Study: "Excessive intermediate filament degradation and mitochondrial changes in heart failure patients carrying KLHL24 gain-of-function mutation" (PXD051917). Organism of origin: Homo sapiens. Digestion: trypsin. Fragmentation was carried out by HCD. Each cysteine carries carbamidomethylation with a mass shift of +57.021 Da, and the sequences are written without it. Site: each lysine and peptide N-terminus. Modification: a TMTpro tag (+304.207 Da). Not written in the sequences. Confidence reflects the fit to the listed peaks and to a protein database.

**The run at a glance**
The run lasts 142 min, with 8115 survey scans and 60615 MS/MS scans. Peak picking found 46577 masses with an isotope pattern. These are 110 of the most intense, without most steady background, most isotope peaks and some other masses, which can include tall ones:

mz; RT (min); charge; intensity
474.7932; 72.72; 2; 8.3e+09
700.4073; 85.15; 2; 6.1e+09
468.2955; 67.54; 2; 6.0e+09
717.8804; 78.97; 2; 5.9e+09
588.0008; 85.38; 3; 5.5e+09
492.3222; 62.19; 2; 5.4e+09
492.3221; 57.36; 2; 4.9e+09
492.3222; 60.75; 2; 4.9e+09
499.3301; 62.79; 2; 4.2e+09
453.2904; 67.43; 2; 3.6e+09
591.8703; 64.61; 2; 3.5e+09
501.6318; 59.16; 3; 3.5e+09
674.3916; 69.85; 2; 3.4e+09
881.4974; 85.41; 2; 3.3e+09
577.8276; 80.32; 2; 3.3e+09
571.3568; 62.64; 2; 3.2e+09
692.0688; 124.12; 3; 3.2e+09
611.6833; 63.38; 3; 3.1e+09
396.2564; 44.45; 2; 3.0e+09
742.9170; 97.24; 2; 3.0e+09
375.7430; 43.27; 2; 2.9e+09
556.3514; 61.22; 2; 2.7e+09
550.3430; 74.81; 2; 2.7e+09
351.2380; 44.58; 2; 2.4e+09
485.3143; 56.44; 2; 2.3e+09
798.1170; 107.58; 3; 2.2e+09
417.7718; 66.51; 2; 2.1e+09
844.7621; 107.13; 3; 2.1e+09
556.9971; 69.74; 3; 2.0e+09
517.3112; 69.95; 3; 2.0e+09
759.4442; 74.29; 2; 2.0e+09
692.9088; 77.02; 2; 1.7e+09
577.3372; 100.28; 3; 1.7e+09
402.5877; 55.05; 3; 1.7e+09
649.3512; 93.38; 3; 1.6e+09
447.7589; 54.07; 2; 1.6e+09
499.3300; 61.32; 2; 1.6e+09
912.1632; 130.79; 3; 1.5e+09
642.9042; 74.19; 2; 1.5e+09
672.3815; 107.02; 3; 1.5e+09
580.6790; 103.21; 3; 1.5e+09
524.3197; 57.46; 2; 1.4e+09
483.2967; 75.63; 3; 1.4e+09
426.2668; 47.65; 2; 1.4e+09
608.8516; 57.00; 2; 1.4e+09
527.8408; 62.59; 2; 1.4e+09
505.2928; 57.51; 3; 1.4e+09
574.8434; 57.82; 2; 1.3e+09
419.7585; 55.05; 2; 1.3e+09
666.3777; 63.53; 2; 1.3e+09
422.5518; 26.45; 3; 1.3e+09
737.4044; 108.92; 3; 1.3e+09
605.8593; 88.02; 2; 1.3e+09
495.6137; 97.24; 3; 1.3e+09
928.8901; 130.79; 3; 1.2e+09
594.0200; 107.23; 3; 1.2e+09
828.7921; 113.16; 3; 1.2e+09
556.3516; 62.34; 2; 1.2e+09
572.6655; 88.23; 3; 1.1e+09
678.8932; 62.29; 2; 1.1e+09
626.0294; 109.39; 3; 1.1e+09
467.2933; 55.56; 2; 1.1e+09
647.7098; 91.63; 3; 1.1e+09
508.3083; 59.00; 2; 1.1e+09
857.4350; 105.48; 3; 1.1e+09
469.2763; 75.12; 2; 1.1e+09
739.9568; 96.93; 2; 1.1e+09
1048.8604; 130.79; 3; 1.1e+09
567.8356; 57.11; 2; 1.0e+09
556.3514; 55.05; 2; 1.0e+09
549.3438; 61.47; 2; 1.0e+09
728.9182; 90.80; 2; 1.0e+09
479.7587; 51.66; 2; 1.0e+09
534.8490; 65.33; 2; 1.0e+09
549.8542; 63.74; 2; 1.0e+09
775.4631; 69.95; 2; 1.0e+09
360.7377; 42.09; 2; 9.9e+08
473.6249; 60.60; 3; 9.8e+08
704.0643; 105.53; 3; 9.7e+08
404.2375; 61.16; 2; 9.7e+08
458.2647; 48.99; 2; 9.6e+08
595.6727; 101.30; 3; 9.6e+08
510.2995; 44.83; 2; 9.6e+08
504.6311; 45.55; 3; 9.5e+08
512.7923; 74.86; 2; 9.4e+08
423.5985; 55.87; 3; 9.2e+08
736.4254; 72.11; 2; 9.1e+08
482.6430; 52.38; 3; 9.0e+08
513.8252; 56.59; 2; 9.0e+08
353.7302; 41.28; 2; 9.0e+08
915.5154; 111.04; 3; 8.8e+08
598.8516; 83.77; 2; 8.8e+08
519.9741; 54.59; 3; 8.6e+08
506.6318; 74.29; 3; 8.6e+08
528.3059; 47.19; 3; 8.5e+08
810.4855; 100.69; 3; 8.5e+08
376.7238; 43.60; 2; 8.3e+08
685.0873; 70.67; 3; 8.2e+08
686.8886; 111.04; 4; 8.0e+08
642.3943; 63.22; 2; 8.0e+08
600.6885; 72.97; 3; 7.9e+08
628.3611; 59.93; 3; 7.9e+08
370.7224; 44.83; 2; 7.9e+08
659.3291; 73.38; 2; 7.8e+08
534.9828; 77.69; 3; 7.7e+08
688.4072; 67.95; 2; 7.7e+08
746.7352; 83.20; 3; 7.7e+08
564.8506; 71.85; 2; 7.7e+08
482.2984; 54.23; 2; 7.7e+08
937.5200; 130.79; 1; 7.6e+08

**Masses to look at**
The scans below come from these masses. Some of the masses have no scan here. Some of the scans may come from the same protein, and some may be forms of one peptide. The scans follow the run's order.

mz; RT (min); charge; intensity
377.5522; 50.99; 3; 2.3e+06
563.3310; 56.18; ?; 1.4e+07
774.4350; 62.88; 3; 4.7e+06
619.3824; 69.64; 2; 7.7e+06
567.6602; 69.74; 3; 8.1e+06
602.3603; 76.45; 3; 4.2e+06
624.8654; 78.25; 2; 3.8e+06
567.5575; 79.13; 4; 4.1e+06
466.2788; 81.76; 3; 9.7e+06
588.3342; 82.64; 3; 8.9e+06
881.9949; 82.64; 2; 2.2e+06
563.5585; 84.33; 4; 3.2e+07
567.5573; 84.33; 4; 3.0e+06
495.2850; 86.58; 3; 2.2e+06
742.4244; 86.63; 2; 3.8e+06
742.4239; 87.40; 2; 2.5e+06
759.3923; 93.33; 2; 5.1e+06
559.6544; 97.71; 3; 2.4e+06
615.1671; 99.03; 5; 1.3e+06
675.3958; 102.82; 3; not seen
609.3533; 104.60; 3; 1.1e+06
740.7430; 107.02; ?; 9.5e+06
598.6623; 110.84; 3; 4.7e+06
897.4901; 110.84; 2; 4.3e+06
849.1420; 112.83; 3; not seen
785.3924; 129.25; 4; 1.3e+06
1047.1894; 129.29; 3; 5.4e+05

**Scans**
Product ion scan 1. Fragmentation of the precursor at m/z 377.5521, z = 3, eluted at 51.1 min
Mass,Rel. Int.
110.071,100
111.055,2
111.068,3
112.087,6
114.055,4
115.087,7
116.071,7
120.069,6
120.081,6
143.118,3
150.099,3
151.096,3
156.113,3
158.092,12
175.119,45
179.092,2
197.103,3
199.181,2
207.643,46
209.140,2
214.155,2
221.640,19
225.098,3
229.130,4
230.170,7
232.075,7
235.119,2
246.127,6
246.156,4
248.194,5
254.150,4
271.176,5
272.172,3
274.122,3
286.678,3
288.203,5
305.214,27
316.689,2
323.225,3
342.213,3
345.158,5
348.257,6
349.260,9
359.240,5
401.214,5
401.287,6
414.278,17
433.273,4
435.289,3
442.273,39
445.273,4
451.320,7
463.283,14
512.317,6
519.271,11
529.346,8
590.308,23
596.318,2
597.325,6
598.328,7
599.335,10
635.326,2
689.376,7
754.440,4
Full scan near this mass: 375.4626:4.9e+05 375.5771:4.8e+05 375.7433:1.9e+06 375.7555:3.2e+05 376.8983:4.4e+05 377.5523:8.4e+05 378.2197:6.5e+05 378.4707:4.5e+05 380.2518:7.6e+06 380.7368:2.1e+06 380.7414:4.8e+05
Ion assignments: 110.071 -> Imm-H, 175.119 -> y1, 442.273 -> b1, 305.214 -> tag ion, 590.308 -> y5, 221.640 -> b1 2+, 414.278 -> a1, 158.092 -> y1-NH3, 519.271 -> y4, 689.376 -> y6, 232.075 -> int. AC, 112.087 -> Imm-R-NH3, 246.127 -> int. CL-CO, 271.176 -> b2 2+, 345.158 -> int. ACL, 359.240 -> y3, 229.130 -> y2-NH3, 246.156 -> y2, 342.213 -> y3-NH3, 274.122 -> int. CL
First choice: HVACLAR (99%)

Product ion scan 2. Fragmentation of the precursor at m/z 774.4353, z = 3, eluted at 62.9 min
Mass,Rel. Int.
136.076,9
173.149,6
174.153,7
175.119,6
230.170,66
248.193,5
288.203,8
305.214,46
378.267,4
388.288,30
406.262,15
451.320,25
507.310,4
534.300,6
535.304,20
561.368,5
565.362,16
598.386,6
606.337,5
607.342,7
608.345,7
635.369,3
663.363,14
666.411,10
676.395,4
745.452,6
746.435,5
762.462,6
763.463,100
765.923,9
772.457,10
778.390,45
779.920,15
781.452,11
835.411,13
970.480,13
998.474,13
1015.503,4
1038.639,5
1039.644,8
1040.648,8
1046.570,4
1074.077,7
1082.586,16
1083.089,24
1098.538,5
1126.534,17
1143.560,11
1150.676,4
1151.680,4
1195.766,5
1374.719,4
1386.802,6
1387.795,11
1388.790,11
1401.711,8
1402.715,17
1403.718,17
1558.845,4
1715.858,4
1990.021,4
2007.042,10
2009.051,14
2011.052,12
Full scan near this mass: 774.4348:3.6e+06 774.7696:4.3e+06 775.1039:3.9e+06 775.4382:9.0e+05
Ion assignments: 763.463 -> y4, 305.214 -> tag ion, 778.390 -> b4, 451.320 -> y1, 535.304 -> b2, 1126.534 -> b7, 565.362 -> y2, 406.262 -> b1, 779.920 -> b8 2+, 663.363 -> b3, 998.474 -> b6, 970.480 -> a6, 835.411 -> b5, 781.452 -> int. GYQK, 666.411 -> y3, 772.457 -> y8 2+, 136.076 -> Imm-Y, 598.386 -> y5 2+, 745.452 -> y4-H2O, 1195.766 -> y5, 561.368 -> int. QK, 1098.538 -> a7, 746.435 -> y4-NH3, 378.267 -> a1, 507.310 -> a2, 1558.845 -> b8, 635.369 -> a3
First choice: TEQDGYQKPTNK (99%)

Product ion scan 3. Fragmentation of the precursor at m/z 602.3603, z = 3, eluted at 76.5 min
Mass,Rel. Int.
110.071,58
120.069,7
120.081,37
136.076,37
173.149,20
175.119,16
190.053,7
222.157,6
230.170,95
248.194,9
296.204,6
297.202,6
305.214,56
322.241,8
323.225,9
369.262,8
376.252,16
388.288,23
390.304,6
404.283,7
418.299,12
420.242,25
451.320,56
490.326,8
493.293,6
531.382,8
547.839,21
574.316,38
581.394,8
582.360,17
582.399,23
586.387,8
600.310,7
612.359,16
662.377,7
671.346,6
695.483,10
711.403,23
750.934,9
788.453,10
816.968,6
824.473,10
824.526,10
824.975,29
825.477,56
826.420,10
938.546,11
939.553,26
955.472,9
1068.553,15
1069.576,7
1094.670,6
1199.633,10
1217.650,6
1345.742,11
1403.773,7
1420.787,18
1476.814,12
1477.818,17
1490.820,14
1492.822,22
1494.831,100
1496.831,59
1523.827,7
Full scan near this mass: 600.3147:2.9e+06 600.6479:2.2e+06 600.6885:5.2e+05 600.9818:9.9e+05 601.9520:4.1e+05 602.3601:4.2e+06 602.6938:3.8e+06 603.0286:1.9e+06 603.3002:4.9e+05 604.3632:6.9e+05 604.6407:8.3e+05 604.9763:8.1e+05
Ion assignments: 305.214 -> tag ion, 451.320 -> y1, 711.403 -> y3, 547.839 -> b4 2+, 582.360 -> y2, 612.359 -> b5 2+, 1068.553 -> y6, 955.472 -> y5, 490.326 -> b3 2+, 369.262 -> b1 2+, 1094.670 -> b4
First choice: KLEDEMK (99%)

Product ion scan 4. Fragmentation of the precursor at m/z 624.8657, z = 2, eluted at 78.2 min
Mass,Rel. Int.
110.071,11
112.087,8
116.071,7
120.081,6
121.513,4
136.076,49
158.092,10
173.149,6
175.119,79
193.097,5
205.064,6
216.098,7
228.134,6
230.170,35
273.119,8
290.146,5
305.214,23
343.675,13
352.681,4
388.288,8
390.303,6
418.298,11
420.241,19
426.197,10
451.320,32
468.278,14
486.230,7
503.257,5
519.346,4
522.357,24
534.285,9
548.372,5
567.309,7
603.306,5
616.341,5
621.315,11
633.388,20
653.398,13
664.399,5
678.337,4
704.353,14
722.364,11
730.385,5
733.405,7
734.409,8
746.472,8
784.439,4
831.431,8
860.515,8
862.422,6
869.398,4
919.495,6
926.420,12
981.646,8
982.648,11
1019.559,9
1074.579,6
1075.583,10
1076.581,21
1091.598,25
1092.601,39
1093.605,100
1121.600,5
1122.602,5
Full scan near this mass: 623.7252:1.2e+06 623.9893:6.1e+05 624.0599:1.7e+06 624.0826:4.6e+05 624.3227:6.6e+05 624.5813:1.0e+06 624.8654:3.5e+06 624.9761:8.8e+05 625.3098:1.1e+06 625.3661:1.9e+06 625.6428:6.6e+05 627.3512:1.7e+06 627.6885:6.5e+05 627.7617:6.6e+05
Ion assignments: 175.119 -> y1, 305.214 -> tag ion, 633.388 -> b3, 418.298 -> b1, 158.092 -> y1-NH3, 860.515 -> b5, 112.087 -> Imm-R-NH3, 831.431 -> y7, 273.119 -> y2-NH3, 746.472 -> b4, 486.230 -> y4-NH3, 390.303 -> a1, 616.341 -> y5, 290.146 -> y2, 503.257 -> y4, 730.385 -> y6, 519.346 -> b2
First choice: LTNLNVDR (99%)

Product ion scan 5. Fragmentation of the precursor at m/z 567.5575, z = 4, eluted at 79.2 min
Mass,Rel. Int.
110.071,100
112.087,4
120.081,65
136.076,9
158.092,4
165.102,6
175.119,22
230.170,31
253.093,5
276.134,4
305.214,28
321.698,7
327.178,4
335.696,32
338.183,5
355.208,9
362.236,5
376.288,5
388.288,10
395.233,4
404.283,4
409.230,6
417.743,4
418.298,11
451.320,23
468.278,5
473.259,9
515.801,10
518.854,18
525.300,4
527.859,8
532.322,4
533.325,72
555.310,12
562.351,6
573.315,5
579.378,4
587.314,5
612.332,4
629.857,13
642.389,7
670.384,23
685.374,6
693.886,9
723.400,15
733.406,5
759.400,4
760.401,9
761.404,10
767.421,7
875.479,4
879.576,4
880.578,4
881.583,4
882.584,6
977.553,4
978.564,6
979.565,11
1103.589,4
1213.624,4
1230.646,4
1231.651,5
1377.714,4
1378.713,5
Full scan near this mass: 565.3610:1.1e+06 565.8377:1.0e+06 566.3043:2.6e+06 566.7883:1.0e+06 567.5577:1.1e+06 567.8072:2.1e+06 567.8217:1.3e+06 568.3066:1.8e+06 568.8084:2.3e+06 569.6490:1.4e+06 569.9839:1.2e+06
Ion assignments: 110.071 -> Imm-H, 533.325 -> b2, 120.081 -> Imm-F, 335.696 -> b3 2+, 305.214 -> tag ion, 670.384 -> b3, 175.119 -> y1, 418.298 -> b1, 473.259 -> b5 2+, 355.208 -> y3-CH4SO, 642.389 -> a3, 409.230 -> b4 2+, 562.351 -> int. EK, 253.093 -> int. DH, 587.314 -> b7 2+, 112.087 -> Imm-R-NH3, 276.134 -> int. FQ, 417.743 -> y4-NH3 2+, 158.092 -> y1-NH3
First choice: IDHFQLDNEKPM(+15.99)R (99%)

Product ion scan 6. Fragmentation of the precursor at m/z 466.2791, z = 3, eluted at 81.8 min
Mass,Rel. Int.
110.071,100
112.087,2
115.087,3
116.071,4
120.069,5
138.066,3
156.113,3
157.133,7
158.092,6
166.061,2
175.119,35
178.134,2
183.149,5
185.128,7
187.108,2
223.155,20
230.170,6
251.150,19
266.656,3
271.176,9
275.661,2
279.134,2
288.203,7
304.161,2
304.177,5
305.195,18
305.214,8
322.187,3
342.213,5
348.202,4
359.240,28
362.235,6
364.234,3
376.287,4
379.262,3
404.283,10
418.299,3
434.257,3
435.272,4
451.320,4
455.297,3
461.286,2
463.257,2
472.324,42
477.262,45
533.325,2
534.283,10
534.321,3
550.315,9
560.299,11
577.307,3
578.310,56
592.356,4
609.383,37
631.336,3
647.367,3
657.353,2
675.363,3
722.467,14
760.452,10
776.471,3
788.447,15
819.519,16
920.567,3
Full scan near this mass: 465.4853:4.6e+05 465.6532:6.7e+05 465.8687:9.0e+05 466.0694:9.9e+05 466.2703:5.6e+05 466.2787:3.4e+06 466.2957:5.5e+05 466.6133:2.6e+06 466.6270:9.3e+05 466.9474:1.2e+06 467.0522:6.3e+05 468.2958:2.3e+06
Ion assignments: 110.071 -> Imm-H, 578.310 -> b3, 477.262 -> b2, 472.324 -> y4, 609.383 -> y5, 175.119 -> y1, 359.240 -> y3, 223.155 -> int. LH-CO, 251.150 -> int. LH, 305.195 -> y5 2+, 819.519 -> y7, 788.447 -> b5, 722.467 -> y6, 560.299 -> b3-H2O, 760.452 -> a5, 550.315 -> a3, 271.176 -> y2-NH3, 305.214 -> tag ion, 185.128 -> int. IA, 288.203 -> y2, 157.133 -> int. IA-CO, 362.235 -> b1, 158.092 -> y1-NH3, 342.213 -> y3-NH3, 348.202 -> int. PLH, 435.272 -> int. LHIA, 592.356 -> y5-NH3, 455.297 -> y4-NH3, 364.234 -> int. LHI, 647.367 -> a4, 920.567 -> y8, 322.187 -> int. HIA, 675.363 -> b4, 463.257 -> b6 2+, 112.087 -> Imm-R-NH3, 461.286 -> int. PLHI, 657.353 -> b4-H2O
First choice: GDTPLHIAIR (99%)

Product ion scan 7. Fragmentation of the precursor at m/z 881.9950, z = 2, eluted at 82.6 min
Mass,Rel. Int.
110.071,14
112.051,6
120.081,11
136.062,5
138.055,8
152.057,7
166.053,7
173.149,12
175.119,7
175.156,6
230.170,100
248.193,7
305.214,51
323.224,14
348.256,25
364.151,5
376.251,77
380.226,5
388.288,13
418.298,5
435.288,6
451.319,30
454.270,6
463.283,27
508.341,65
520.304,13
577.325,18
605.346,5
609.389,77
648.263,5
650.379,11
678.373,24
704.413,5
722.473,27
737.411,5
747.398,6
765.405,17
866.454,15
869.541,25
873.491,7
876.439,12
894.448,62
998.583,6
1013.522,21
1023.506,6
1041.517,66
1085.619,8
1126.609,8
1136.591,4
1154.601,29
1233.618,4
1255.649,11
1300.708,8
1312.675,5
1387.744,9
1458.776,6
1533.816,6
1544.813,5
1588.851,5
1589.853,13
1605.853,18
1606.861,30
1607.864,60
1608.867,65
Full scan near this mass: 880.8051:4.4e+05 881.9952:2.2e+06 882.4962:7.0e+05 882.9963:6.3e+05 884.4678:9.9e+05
Ion assignments: 376.251 -> b1, 609.389 -> y3, 1041.517 -> b8, 508.341 -> y2, 894.448 -> b7, 305.214 -> tag ion, 451.319 -> y1, 1154.601 -> b9, 463.283 -> b2, 722.473 -> y4, 348.256 -> a1, 869.541 -> y5, 678.373 -> b5, 1013.522 -> a8, 577.325 -> b4, 765.405 -> b6, 866.454 -> a7, 520.304 -> b3, 876.439 -> b7-H2O, 120.081 -> Imm-F, 1255.649 -> b10, 650.379 -> a5, 1387.744 -> y11, 1126.609 -> a9, 1085.619 -> y7, 1300.708 -> y10, 998.583 -> y6, 747.398 -> b6-H2O, 435.288 -> a2, 1023.506 -> b8-H2O, 1312.675 -> b11, 737.411 -> a6, 364.151 -> int. SEF, 1136.591 -> b9-H2O
First choice: ASGGTSEFITGK (99%)

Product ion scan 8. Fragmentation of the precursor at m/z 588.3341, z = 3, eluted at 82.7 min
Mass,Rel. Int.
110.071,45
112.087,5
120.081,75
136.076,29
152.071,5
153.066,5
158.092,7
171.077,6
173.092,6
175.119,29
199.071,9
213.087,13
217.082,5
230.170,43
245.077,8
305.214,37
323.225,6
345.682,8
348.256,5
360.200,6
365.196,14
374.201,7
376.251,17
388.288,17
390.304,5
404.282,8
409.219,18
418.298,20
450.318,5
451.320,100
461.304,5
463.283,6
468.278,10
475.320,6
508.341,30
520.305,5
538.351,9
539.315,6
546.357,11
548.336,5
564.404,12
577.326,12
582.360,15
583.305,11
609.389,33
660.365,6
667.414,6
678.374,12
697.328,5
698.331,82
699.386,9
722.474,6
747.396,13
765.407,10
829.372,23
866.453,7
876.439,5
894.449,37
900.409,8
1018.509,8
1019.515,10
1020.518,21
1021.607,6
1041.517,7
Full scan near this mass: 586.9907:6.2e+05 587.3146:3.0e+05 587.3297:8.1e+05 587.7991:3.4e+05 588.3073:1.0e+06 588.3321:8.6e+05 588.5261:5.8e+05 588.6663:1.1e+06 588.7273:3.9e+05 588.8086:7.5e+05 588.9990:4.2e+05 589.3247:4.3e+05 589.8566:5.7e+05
The same neutral mass as scan 7, at another charge and at about the same time. The peaks in common include scan 7's b5, b6, b7, b8, y1, y2, y3 and y4.
Ion assignments: 451.320 -> y1, 120.081 -> Imm-F, 305.214 -> tag ion, 894.449 -> b7, 609.389 -> y3, 508.341 -> y2, 376.251 -> b1, 747.396 -> b6-H2O, 577.326 -> b4, 678.374 -> b5, 765.407 -> b6, 866.453 -> a7, 1041.517 -> b8, 660.365 -> b5-H2O, 722.474 -> y4, 463.283 -> b2, 876.439 -> b7-H2O, 520.305 -> b3, 348.256 -> a1
First choice: ASGGTSEFITGK (99%)

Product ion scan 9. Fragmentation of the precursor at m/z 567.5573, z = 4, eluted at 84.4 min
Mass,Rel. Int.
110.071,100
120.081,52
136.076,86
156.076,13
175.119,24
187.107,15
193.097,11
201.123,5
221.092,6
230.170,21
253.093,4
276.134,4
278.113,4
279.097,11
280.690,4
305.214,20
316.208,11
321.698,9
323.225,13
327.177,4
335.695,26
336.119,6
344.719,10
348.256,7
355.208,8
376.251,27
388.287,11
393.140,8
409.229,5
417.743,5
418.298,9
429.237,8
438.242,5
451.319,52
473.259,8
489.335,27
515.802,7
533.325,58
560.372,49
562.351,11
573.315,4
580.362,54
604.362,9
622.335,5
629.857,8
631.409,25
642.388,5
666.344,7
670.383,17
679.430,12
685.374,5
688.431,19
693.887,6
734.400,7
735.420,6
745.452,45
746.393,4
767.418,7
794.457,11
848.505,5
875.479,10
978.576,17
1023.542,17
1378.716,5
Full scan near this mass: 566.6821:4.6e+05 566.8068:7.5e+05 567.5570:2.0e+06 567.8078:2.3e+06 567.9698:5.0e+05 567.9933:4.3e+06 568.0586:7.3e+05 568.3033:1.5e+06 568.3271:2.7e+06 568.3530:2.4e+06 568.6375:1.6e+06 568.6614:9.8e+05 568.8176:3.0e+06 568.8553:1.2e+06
Same precursor as scan 5, but 5 min later. The peaks in common include scan 5's b1, b2, b3, b3 2+, b4 2+, b5 2+ and y1.
Ion assignments: 110.071 -> Imm-H, 533.325 -> b2, 120.081 -> Imm-F, 335.695 -> b3 2+, 175.119 -> y1, 305.214 -> tag ion, 670.383 -> b3, 418.298 -> b1, 473.259 -> b5 2+, 355.208 -> y3-CH4SO, 409.229 -> b4 2+, 417.743 -> y4-NH3 2+, 642.388 -> a3
First choice: IDHFQLDNEKPM(+15.99)R (95%)
Likely also present: ALAAGGYDVEK [z=3] - 451.319 -> y1, 489.335 -> b2, 560.372 -> b3, 580.362 -> y2, 631.409 -> b4, 679.430 -> y3, 688.431 -> b5, 745.452 -> b6, 794.457 -> y4, 1023.542 -> b8

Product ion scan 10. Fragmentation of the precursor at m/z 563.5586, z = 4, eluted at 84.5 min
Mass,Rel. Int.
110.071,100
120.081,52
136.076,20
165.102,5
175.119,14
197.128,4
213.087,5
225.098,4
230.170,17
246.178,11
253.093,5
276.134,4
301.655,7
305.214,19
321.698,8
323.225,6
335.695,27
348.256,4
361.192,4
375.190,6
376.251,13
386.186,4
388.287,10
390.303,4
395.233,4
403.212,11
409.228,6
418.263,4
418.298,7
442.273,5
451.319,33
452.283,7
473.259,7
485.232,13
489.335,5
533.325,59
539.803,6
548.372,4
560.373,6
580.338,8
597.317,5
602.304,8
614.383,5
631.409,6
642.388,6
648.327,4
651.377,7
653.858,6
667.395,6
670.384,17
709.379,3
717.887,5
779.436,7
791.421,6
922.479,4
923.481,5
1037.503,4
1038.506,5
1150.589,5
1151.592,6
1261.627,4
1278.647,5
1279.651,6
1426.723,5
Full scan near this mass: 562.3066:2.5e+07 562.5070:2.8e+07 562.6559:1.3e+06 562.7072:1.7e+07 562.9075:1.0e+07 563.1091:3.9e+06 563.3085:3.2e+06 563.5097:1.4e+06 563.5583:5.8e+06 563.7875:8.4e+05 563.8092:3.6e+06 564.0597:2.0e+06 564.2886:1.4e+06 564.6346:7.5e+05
Relative to scan 9, this peptide measures about 15.99 Da lighter. The peaks in common include scan 9's b1, b2, b3, b3 2+, b4 2+, b5 2+ and y1.
Ion assignments: 110.071 -> Imm-H, 533.325 -> b2, 120.081 -> Imm-F, 335.695 -> b3 2+, 305.214 -> tag ion, 670.384 -> b3, 175.119 -> y1, 403.212 -> y3, 418.298 -> b1, 473.259 -> b5 2+, 653.858 -> y8 2+, 539.803 -> y6 2+, 642.388 -> a3, 791.421 -> y10 2+, 409.228 -> b4 2+, 253.093 -> int. DH, 597.317 -> y7 2+, 717.887 -> y9 2+, 386.186 -> y3-NH3, 418.263 -> y4 2+, 390.303 -> a1, 276.134 -> int. FQ, 225.098 -> int. DH-CO, 709.379 -> y9-NH3 2+
First choice: IDHFQLDNEKPMR (99%)

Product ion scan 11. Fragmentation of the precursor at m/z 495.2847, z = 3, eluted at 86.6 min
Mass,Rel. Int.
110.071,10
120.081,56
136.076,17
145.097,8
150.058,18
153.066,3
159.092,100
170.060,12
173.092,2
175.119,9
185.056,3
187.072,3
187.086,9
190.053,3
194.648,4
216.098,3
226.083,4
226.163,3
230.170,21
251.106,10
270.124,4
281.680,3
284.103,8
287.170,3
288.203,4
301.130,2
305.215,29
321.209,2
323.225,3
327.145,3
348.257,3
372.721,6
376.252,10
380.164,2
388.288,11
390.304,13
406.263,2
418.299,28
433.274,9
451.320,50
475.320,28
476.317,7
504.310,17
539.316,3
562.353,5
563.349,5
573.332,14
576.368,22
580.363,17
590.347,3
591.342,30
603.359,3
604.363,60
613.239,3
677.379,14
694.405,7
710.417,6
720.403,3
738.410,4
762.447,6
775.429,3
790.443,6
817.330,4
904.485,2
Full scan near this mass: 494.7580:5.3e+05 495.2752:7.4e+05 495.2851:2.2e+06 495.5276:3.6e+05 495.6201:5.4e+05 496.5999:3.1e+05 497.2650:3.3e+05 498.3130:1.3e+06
Ion assignments: 159.092 -> Imm-W, 604.363 -> b3, 451.320 -> y1, 305.215 -> tag ion, 418.299 -> b1, 475.320 -> b2, 576.368 -> a3, 580.363 -> y2, 677.379 -> y3-NH3, 390.304 -> a1, 694.405 -> y3, 790.443 -> b4, 762.447 -> a4, 562.353 -> y2-H2O, 187.072 -> int. GE, 281.680 -> y2-H2O 2+, 226.163 -> y1 2+, 301.130 -> int. WN, 904.485 -> b5
First choice: LGEWNEK (99%)

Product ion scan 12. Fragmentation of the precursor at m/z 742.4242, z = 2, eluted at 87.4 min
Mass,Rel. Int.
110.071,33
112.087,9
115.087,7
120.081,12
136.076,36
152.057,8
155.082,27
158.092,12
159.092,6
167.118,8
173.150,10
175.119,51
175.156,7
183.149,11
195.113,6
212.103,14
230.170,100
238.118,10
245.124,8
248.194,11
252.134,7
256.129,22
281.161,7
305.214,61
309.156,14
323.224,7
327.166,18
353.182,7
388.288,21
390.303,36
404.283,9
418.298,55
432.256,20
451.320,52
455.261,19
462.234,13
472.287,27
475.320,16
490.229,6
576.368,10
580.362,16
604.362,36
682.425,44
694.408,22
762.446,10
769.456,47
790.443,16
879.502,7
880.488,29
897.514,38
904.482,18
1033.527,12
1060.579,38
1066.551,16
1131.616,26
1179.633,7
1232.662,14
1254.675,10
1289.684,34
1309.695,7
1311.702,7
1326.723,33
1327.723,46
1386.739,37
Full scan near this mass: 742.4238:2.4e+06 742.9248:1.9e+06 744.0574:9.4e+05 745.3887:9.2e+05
Same neutral mass as scan 11, in a different charge state. Recurring here: that scan's b1, b2, b3, b4, b5, y1, y2 and y3.
Ion assignments: 305.214 -> tag ion, 418.298 -> b1, 451.320 -> y1, 604.362 -> b3, 390.303 -> a1, 880.488 -> y4, 694.408 -> y3, 904.482 -> b5, 790.443 -> b4, 1066.551 -> y6, 580.362 -> y2, 475.320 -> b2, 1033.527 -> b6, 576.368 -> a3, 762.446 -> a4, 159.092 -> Imm-W
First choice: LGEWNEK (99%)

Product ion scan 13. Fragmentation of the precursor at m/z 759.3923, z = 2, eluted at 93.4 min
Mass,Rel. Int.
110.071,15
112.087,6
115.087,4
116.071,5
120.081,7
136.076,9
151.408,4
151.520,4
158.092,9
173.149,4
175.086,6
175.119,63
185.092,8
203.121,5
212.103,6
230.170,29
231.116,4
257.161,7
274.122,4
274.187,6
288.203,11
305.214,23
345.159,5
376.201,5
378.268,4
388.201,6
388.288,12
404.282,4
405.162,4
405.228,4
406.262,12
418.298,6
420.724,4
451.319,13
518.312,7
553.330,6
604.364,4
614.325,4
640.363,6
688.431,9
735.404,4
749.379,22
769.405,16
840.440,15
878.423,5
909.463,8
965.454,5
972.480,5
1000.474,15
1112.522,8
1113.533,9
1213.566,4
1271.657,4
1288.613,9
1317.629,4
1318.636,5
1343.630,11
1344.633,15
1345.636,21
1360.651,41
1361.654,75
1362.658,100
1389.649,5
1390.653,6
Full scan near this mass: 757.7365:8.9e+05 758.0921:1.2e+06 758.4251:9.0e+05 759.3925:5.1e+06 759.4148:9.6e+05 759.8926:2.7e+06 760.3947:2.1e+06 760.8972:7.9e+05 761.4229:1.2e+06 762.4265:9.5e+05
Ion assignments: 175.119 -> y1, 305.214 -> tag ion, 749.379 -> y6, 769.405 -> b4, 1000.474 -> b6, 840.440 -> b5, 406.262 -> b1, 158.092 -> y1-NH3, 1113.533 -> y9 isotope, 1112.522 -> y9, 257.161 -> y2-NH3, 518.312 -> y4, 120.081 -> Imm-F, 388.201 -> y3-NH3, 553.330 -> b2, 112.087 -> Imm-R-NH3, 640.363 -> b3, 274.187 -> y2, 965.454 -> y8, 345.159 -> int. ACL, 878.423 -> y7, 972.480 -> a6, 405.228 -> y3, 378.268 -> a1, 405.162 -> int. CLM
First choice: TFSEACLMVR (99%)

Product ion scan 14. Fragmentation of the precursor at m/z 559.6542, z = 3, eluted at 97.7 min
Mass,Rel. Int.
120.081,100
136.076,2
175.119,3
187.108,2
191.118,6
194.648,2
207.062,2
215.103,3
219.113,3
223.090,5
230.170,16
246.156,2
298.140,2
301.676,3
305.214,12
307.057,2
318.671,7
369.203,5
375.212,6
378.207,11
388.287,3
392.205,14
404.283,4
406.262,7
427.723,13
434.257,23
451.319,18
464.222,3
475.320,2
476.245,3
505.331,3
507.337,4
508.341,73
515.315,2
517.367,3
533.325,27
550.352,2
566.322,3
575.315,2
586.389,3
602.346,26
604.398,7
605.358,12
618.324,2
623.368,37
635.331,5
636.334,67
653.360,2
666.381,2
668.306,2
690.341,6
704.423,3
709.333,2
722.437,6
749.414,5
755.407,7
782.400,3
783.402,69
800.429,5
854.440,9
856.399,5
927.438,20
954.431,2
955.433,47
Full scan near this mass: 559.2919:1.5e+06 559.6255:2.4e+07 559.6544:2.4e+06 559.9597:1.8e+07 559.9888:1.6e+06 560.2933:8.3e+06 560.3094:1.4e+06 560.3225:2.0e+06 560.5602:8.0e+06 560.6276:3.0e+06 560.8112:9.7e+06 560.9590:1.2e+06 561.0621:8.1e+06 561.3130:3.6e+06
Ion assignments: 305.214 -> tag ion, 604.398 -> b3, 690.341 -> y6, 404.283 -> b1, 586.389 -> b3-H2O, 517.367 -> b2, 476.245 -> y4, 175.119 -> y1, 575.315 -> y5, 246.156 -> y2
First choice: VLSINGVDVTEAR (90%)

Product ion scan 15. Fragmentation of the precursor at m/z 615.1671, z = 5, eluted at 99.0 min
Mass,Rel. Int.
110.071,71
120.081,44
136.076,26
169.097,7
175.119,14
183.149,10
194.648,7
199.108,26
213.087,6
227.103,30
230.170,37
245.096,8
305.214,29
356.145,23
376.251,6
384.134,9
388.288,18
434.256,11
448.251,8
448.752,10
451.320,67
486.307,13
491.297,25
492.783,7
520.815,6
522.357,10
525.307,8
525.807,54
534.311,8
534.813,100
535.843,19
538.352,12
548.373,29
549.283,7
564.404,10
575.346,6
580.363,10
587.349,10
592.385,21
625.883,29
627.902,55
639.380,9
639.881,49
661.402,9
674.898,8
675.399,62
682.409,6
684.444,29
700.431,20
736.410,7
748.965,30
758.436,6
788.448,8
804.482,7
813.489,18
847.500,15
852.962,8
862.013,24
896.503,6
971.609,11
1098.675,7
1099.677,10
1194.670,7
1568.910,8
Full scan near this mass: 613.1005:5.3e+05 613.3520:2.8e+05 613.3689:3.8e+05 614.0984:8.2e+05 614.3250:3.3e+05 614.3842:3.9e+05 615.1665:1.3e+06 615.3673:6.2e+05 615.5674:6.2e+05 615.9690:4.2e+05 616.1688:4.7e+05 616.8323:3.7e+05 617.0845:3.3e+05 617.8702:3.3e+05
Ion assignments: 534.813 -> b4 2+, 110.071 -> Imm-H, 451.320 -> y1, 675.399 -> b7 2+, 627.902 -> y8 2+, 525.807 -> b4-H2O 2+, 639.881 -> b6 2+, 227.103 -> int. PE, 748.965 -> y10 2+, 305.214 -> tag ion, 684.444 -> y9 2+, 199.108 -> int. PE-CO, 491.297 -> b3 2+, 862.013 -> y12 2+, 356.145 -> int. PEE, 592.385 -> y7 2+, 535.843 -> y6 2+, 813.489 -> y11 2+, 486.307 -> y5 2+, 971.609 -> y5, 434.256 -> b1, 852.962 -> b10 2+, 788.448 -> b9 2+, 169.097 -> int. AP, 549.283 -> b2, 804.482 -> y11-H2O 2+
First choice: EDKSPIAPEELALVHNLRK (99%)

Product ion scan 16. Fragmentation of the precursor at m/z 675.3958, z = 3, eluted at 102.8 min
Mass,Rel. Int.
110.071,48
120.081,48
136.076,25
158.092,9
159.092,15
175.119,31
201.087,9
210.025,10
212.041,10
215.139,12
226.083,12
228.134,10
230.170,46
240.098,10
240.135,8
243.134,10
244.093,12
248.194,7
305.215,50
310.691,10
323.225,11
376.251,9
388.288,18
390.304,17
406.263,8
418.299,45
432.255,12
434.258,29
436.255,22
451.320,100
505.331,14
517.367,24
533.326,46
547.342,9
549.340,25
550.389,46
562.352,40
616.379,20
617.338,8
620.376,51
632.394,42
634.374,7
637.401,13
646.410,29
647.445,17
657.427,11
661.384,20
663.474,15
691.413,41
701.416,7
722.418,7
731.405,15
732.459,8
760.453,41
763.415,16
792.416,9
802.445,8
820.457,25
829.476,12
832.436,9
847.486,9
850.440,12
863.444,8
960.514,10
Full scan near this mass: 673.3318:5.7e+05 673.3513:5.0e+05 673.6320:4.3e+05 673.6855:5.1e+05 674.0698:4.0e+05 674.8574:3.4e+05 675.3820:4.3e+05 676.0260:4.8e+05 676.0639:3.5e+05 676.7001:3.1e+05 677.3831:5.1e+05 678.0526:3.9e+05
Ion assignments: 451.320 -> y1, 620.376 -> b3, 305.215 -> tag ion, 550.389 -> y2, 691.413 -> b4, 820.457 -> b5, 549.340 -> b2, 436.255 -> b1, 663.474 -> y3, 802.445 -> b5-H2O
First choice: MIAAEQGNLEIVK (99%)
Likely also present: LVENMSSGTADALGLSR [z=3] - 175.119 -> y1, 432.255 -> y4, 517.367 -> b2, 616.379 -> y6, 646.410 -> b3, 731.405 -> y7, 760.453 -> b4, 960.514 -> y10

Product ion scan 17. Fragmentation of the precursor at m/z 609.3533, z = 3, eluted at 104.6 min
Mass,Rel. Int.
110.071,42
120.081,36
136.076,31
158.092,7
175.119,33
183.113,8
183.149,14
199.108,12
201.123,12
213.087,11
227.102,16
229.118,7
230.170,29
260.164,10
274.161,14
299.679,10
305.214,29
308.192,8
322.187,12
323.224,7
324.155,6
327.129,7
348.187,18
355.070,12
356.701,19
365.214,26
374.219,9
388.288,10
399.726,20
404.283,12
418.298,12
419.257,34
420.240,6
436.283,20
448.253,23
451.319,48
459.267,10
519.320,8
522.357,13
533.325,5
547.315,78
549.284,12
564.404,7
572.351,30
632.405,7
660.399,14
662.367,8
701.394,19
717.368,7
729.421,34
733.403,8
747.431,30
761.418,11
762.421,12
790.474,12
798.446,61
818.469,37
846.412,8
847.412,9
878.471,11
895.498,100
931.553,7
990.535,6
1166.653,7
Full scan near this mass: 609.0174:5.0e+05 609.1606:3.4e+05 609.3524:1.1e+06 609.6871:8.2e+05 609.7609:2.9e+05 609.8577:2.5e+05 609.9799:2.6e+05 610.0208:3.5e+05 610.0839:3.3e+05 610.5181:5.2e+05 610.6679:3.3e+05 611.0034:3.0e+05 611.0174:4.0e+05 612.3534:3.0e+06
Ion assignments: 895.498 -> y8, 547.315 -> b2, 798.446 -> y7, 818.469 -> b5, 729.421 -> b4-H2O, 419.257 -> b1, 175.119 -> y1, 747.431 -> b4, 572.351 -> y5, 305.214 -> tag ion, 448.253 -> y8 2+, 399.726 -> y7 2+, 701.394 -> y6, 227.102 -> int. PE, 660.399 -> b3, 790.474 -> a5, 199.108 -> int. PE-CO, 201.123 -> int. LS, 878.471 -> y8-NH3, 459.267 -> y4, 519.320 -> a2, 183.113 -> int. LS-H2O, 931.553 -> b6, 158.092 -> y1-NH3, 1166.653 -> y11, 632.405 -> a3, 324.155 -> int. PPE
First choice: NQLSALPPELGNLR (99%)

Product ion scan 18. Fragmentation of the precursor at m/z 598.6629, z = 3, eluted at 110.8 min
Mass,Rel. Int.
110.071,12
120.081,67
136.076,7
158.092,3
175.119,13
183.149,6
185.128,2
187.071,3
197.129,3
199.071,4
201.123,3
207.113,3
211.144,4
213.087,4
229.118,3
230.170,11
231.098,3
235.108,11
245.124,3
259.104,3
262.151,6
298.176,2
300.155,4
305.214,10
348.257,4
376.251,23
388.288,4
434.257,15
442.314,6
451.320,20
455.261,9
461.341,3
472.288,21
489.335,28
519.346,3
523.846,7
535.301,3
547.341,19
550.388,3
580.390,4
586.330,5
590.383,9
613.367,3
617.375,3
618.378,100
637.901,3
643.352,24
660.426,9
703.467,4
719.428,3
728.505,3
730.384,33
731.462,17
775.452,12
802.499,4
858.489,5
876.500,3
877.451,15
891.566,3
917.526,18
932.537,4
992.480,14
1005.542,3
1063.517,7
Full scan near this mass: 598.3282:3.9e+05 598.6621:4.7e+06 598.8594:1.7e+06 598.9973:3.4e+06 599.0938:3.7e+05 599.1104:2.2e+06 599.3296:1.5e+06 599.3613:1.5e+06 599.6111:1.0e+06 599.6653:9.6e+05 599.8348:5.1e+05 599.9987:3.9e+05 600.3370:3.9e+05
Ion assignments: 618.378 -> b3, 120.081 -> Imm-F, 730.384 -> y7, 489.335 -> b2, 643.352 -> y6, 376.251 -> b1, 472.288 -> y4, 917.526 -> b6, 731.462 -> b4, 877.451 -> y8, 992.480 -> y9, 175.119 -> y1, 235.108 -> int. FS, 305.214 -> tag ion, 455.261 -> y4-NH3, 590.383 -> a3, 1063.517 -> y10, 183.149 -> int. PL-CO, 262.151 -> y2, 586.330 -> y5, 802.499 -> b5, 300.155 -> int. IAD, 348.257 -> a1, 703.467 -> a4, 211.144 -> int. PL, 245.124 -> y2-NH3, 158.092 -> y1-NH3, 259.104 -> int. SGN, 461.341 -> a2, 207.113 -> int. FS-CO, 201.123 -> int. LS, 187.071 -> int. AD, 185.128 -> int. IA, 298.176 -> int. PLS
First choice: ALEIADFSGNPLSR (99%)
Likely also present: ELLDTELDLYKK [z=4] - 451.320 -> y1, 547.341 -> b2, 660.426 -> b3, 775.452 -> b4, 876.500 -> b5, 1005.542 -> b6

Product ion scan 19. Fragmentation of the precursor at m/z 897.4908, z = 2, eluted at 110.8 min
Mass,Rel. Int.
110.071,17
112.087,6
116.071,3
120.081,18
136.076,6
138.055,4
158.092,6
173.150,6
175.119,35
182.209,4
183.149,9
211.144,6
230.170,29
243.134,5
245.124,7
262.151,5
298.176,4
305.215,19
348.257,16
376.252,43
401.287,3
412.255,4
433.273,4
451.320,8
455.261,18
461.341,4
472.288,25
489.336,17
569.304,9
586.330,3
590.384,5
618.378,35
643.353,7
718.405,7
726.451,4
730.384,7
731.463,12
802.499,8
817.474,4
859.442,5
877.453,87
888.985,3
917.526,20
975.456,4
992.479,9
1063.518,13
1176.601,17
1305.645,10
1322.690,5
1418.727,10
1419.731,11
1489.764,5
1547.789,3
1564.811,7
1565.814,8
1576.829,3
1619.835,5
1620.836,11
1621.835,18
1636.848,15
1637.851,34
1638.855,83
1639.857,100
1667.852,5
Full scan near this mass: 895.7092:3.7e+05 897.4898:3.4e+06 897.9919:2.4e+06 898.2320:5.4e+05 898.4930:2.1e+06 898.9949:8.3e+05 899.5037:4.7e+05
The same neutral mass as scan 18, at another charge and at about the same time. Recurring here: scan 18's y2, y4, y5, y6, y7, y8, y9 and y10.
Ion assignments: 877.453 -> y8, 376.252 -> b1, 175.119 -> y1, 618.378 -> b3, 472.288 -> y4, 917.526 -> b6, 305.215 -> tag ion, 455.261 -> y4-NH3, 120.081 -> Imm-F, 1176.601 -> y11, 489.336 -> b2, 348.257 -> a1, 1063.518 -> y10, 731.463 -> b4, 1419.731 -> b11, 1305.645 -> y12, 1418.727 -> y13, 569.304 -> y5-NH3, 992.479 -> y9, 183.149 -> int. PL-CO, 802.499 -> b5, 730.384 -> y7, 643.353 -> y6, 245.124 -> y2-NH3, 211.144 -> int. PL, 112.087 -> Imm-R-NH3, 158.092 -> y1-NH3, 590.384 -> a3, 243.134 -> int. LE, 859.442 -> y8-H2O, 1322.690 -> b10, 262.151 -> y2, 461.341 -> a2, 975.456 -> y9-NH3, 298.176 -> int. PLS, 586.330 -> y5, 888.985 -> parent-NH3 2+
First choice: ALEIADFSGNPLSR (99%)

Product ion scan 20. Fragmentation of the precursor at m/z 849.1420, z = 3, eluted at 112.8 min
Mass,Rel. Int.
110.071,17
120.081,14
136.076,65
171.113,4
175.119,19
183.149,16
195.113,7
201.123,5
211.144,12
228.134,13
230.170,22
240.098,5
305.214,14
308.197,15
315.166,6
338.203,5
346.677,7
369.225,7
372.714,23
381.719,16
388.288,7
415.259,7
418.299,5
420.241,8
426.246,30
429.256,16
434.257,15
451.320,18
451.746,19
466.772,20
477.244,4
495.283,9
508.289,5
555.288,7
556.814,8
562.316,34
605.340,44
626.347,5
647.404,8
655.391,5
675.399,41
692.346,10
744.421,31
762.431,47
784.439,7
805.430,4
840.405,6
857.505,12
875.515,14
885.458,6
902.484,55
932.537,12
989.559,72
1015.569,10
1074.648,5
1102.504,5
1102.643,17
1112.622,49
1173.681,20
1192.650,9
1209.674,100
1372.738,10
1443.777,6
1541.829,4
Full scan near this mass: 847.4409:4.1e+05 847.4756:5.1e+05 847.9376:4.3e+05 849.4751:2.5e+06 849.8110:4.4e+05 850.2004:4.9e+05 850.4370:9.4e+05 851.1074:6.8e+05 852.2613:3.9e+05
Ion assignments: 1209.674 -> y11, 989.559 -> b7, 136.076 -> Imm-Y, 902.484 -> y8, 1112.622 -> y10, 762.431 -> b4, 605.340 -> y11 2+, 675.399 -> b3, 562.316 -> b2, 744.421 -> b4-H2O, 426.246 -> y4, 1173.681 -> b9, 175.119 -> y1, 451.746 -> y8 2+, 1102.643 -> b8, 110.071 -> Imm-H, 183.149 -> int. PL-CO, 434.257 -> b1, 308.197 -> int. PPL, 875.515 -> b5, 305.214 -> tag ion, 228.134 -> int. IGG, 211.144 -> int. PL, 857.505 -> b5-H2O, 932.537 -> b6, 1015.569 -> y9, 692.346 -> y6, 1372.738 -> y12, 1192.650 -> y11-NH3, 556.814 -> y10 2+, 647.404 -> a3, 555.288 -> y5, 195.113 -> int. PP, 346.677 -> y6 2+, 369.225 -> y3, 1443.777 -> y13, 315.166 -> int. SIGG, 885.458 -> y8-NH3, 201.123 -> int. IS, 1074.648 -> a8, 508.289 -> y9 2+, 655.391 -> int. PPLPLH, 171.113 -> int. IG, 805.430 -> y7, 477.244 -> int. PLHE
First choice: EQISIGGLAYPPLPLHEGPPR (99%)

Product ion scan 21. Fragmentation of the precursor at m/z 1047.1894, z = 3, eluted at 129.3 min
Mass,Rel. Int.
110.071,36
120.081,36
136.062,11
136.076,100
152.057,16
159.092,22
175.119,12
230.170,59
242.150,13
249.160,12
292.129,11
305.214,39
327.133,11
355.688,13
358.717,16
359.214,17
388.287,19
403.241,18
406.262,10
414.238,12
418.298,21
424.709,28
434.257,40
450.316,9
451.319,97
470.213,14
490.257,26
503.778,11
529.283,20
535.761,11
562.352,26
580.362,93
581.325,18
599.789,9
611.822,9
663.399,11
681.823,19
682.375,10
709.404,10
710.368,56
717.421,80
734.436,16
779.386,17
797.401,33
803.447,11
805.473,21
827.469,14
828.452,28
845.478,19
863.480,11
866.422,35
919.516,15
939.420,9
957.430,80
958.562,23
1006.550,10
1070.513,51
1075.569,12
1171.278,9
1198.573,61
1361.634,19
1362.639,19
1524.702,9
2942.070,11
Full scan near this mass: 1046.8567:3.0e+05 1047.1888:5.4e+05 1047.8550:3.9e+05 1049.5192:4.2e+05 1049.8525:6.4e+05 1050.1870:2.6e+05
Ion assignments: 136.076 -> Imm-Y, 451.319 -> y1, 580.362 -> y2, 717.421 -> y3, 957.430 -> b5, 1198.573 -> b7, 710.368 -> b3, 1070.513 -> b6, 434.257 -> b1, 305.214 -> tag ion, 120.081 -> Imm-F, 110.071 -> Imm-H, 797.401 -> b4, 828.452 -> y4-NH3, 562.352 -> y2-H2O, 958.562 -> y5, 159.092 -> Imm-W, 845.478 -> y4, 1362.639 -> b8 isotope, 1361.634 -> b8, 581.325 -> b2, 779.386 -> b4-H2O, 359.214 -> y3 2+, 827.469 -> y4-H2O, 242.150 -> int. IQ, 414.238 -> y4-H2O 2+, 327.133 -> int. YY, 292.129 -> int. QY, 682.375 -> a3, 406.262 -> a1, 939.420 -> b5-H2O, 1524.702 -> b9
First choice: EFESCIQYYLENNWLQHEK at M+1 (99%)

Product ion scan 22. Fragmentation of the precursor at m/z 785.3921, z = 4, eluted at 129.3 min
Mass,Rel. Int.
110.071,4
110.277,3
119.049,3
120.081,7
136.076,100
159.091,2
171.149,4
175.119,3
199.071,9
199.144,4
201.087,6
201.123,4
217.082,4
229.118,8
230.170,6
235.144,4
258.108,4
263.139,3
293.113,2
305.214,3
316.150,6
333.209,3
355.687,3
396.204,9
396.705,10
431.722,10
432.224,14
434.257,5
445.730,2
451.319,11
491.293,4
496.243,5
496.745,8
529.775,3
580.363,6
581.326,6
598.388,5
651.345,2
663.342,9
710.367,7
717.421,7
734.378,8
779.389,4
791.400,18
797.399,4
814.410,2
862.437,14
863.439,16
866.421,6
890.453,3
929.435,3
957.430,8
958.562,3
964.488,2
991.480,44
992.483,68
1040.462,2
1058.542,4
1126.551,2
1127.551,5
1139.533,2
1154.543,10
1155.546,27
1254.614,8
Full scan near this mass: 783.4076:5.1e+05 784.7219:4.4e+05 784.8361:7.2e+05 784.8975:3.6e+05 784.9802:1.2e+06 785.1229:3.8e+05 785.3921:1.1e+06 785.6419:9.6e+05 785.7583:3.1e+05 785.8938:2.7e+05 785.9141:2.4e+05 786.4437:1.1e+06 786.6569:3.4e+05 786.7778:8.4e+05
Ion assignments: 136.076 -> Imm-Y, 451.319 -> y1, 957.430 -> b5, 710.367 -> b3, 717.421 -> y3, 120.081 -> Imm-F, 581.326 -> b2, 580.363 -> y2, 434.257 -> b1, 110.071 -> Imm-H, 797.399 -> b4, 779.389 -> b4-H2O, 305.214 -> tag ion, 929.435 -> a5, 958.562 -> y5, 159.091 -> Imm-W
First choice: EFESCIQYYLENNWLQHEK (99%)

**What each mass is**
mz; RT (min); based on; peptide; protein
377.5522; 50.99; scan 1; HVACLAR; SCRIB
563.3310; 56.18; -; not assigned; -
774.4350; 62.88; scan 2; TEQDGYQKPTNK; CCDC80
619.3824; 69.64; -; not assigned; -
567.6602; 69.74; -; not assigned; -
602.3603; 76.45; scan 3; KLEDEMK; KIDINS220
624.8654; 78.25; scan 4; LTNLNVDR; SCRIB
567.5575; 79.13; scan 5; IDHFQLDNEKPM(+15.99)R; CCDC80
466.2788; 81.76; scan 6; GDTPLHIAIR; KIDINS220
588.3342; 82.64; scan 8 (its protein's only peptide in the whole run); ASGGTSEFITGK; VWA5A (rests on one peptide)
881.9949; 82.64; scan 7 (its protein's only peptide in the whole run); ASGGTSEFITGK; VWA5A (rests on one peptide)
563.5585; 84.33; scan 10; IDHFQLDNEKPMR; CCDC80
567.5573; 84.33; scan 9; IDHFQLDNEKPM(+15.99)R; CCDC80
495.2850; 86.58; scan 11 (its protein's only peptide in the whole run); LGEWNEK; TPD52L2 (rests on one peptide)
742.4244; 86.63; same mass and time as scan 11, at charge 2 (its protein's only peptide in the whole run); LGEWNEK; TPD52L2 (rests on one peptide)
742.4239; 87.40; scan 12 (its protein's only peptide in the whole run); LGEWNEK; TPD52L2 (rests on one peptide)
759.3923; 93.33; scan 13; TFSEACLMVR; DAP3
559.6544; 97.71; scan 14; VLSINGVDVTEAR; SCRIB
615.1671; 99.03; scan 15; EDKSPIAPEELALVHNLRK; DAP3
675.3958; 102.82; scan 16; MIAAEQGNLEIVK; KIDINS220
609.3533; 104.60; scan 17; NQLSALPPELGNLR; SCRIB
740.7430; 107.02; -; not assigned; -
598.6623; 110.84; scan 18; ALEIADFSGNPLSR; SCRIB
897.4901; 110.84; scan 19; ALEIADFSGNPLSR; SCRIB
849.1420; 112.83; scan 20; EQISIGGLAYPPLPLHEGPPR; KIDINS220
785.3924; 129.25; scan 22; EFESCIQYYLENNWLQHEK; DAP3
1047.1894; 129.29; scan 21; EFESCIQYYLENNWLQHEK at M+1; DAP3

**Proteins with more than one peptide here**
- Scans 1, 4, 14, 17, 18 and 19: 5 peptides of Protein scribble homolog (SCRIB, Q14160). These scans cover residues 106-119, 207-220, 314-321, 861-867 and 915-927 of its 1655 residues.
- Scans 2, 5, 9 and 10: 2 peptides of Coiled-coil domain-containing protein 80 (CCDC80, Q76M96). These scans cover residues 591-602 and 673-685 of its 950 residues.
- Scans 3, 6, 16 and 20: 4 peptides of Kinase D-interacting substrate of 220 kDa (KIDINS220, Q9ULH0). These scans cover residues 43-55, 368-377, 478-484 and 1070-1090 of its 1771 residues.
- Scans 13, 15, 21 and 22: 3 peptides of Small ribosomal subunit protein mS29 (DAP3, P51398). These scans cover residues 93-102, 277-295 and 352-370 of its 398 residues.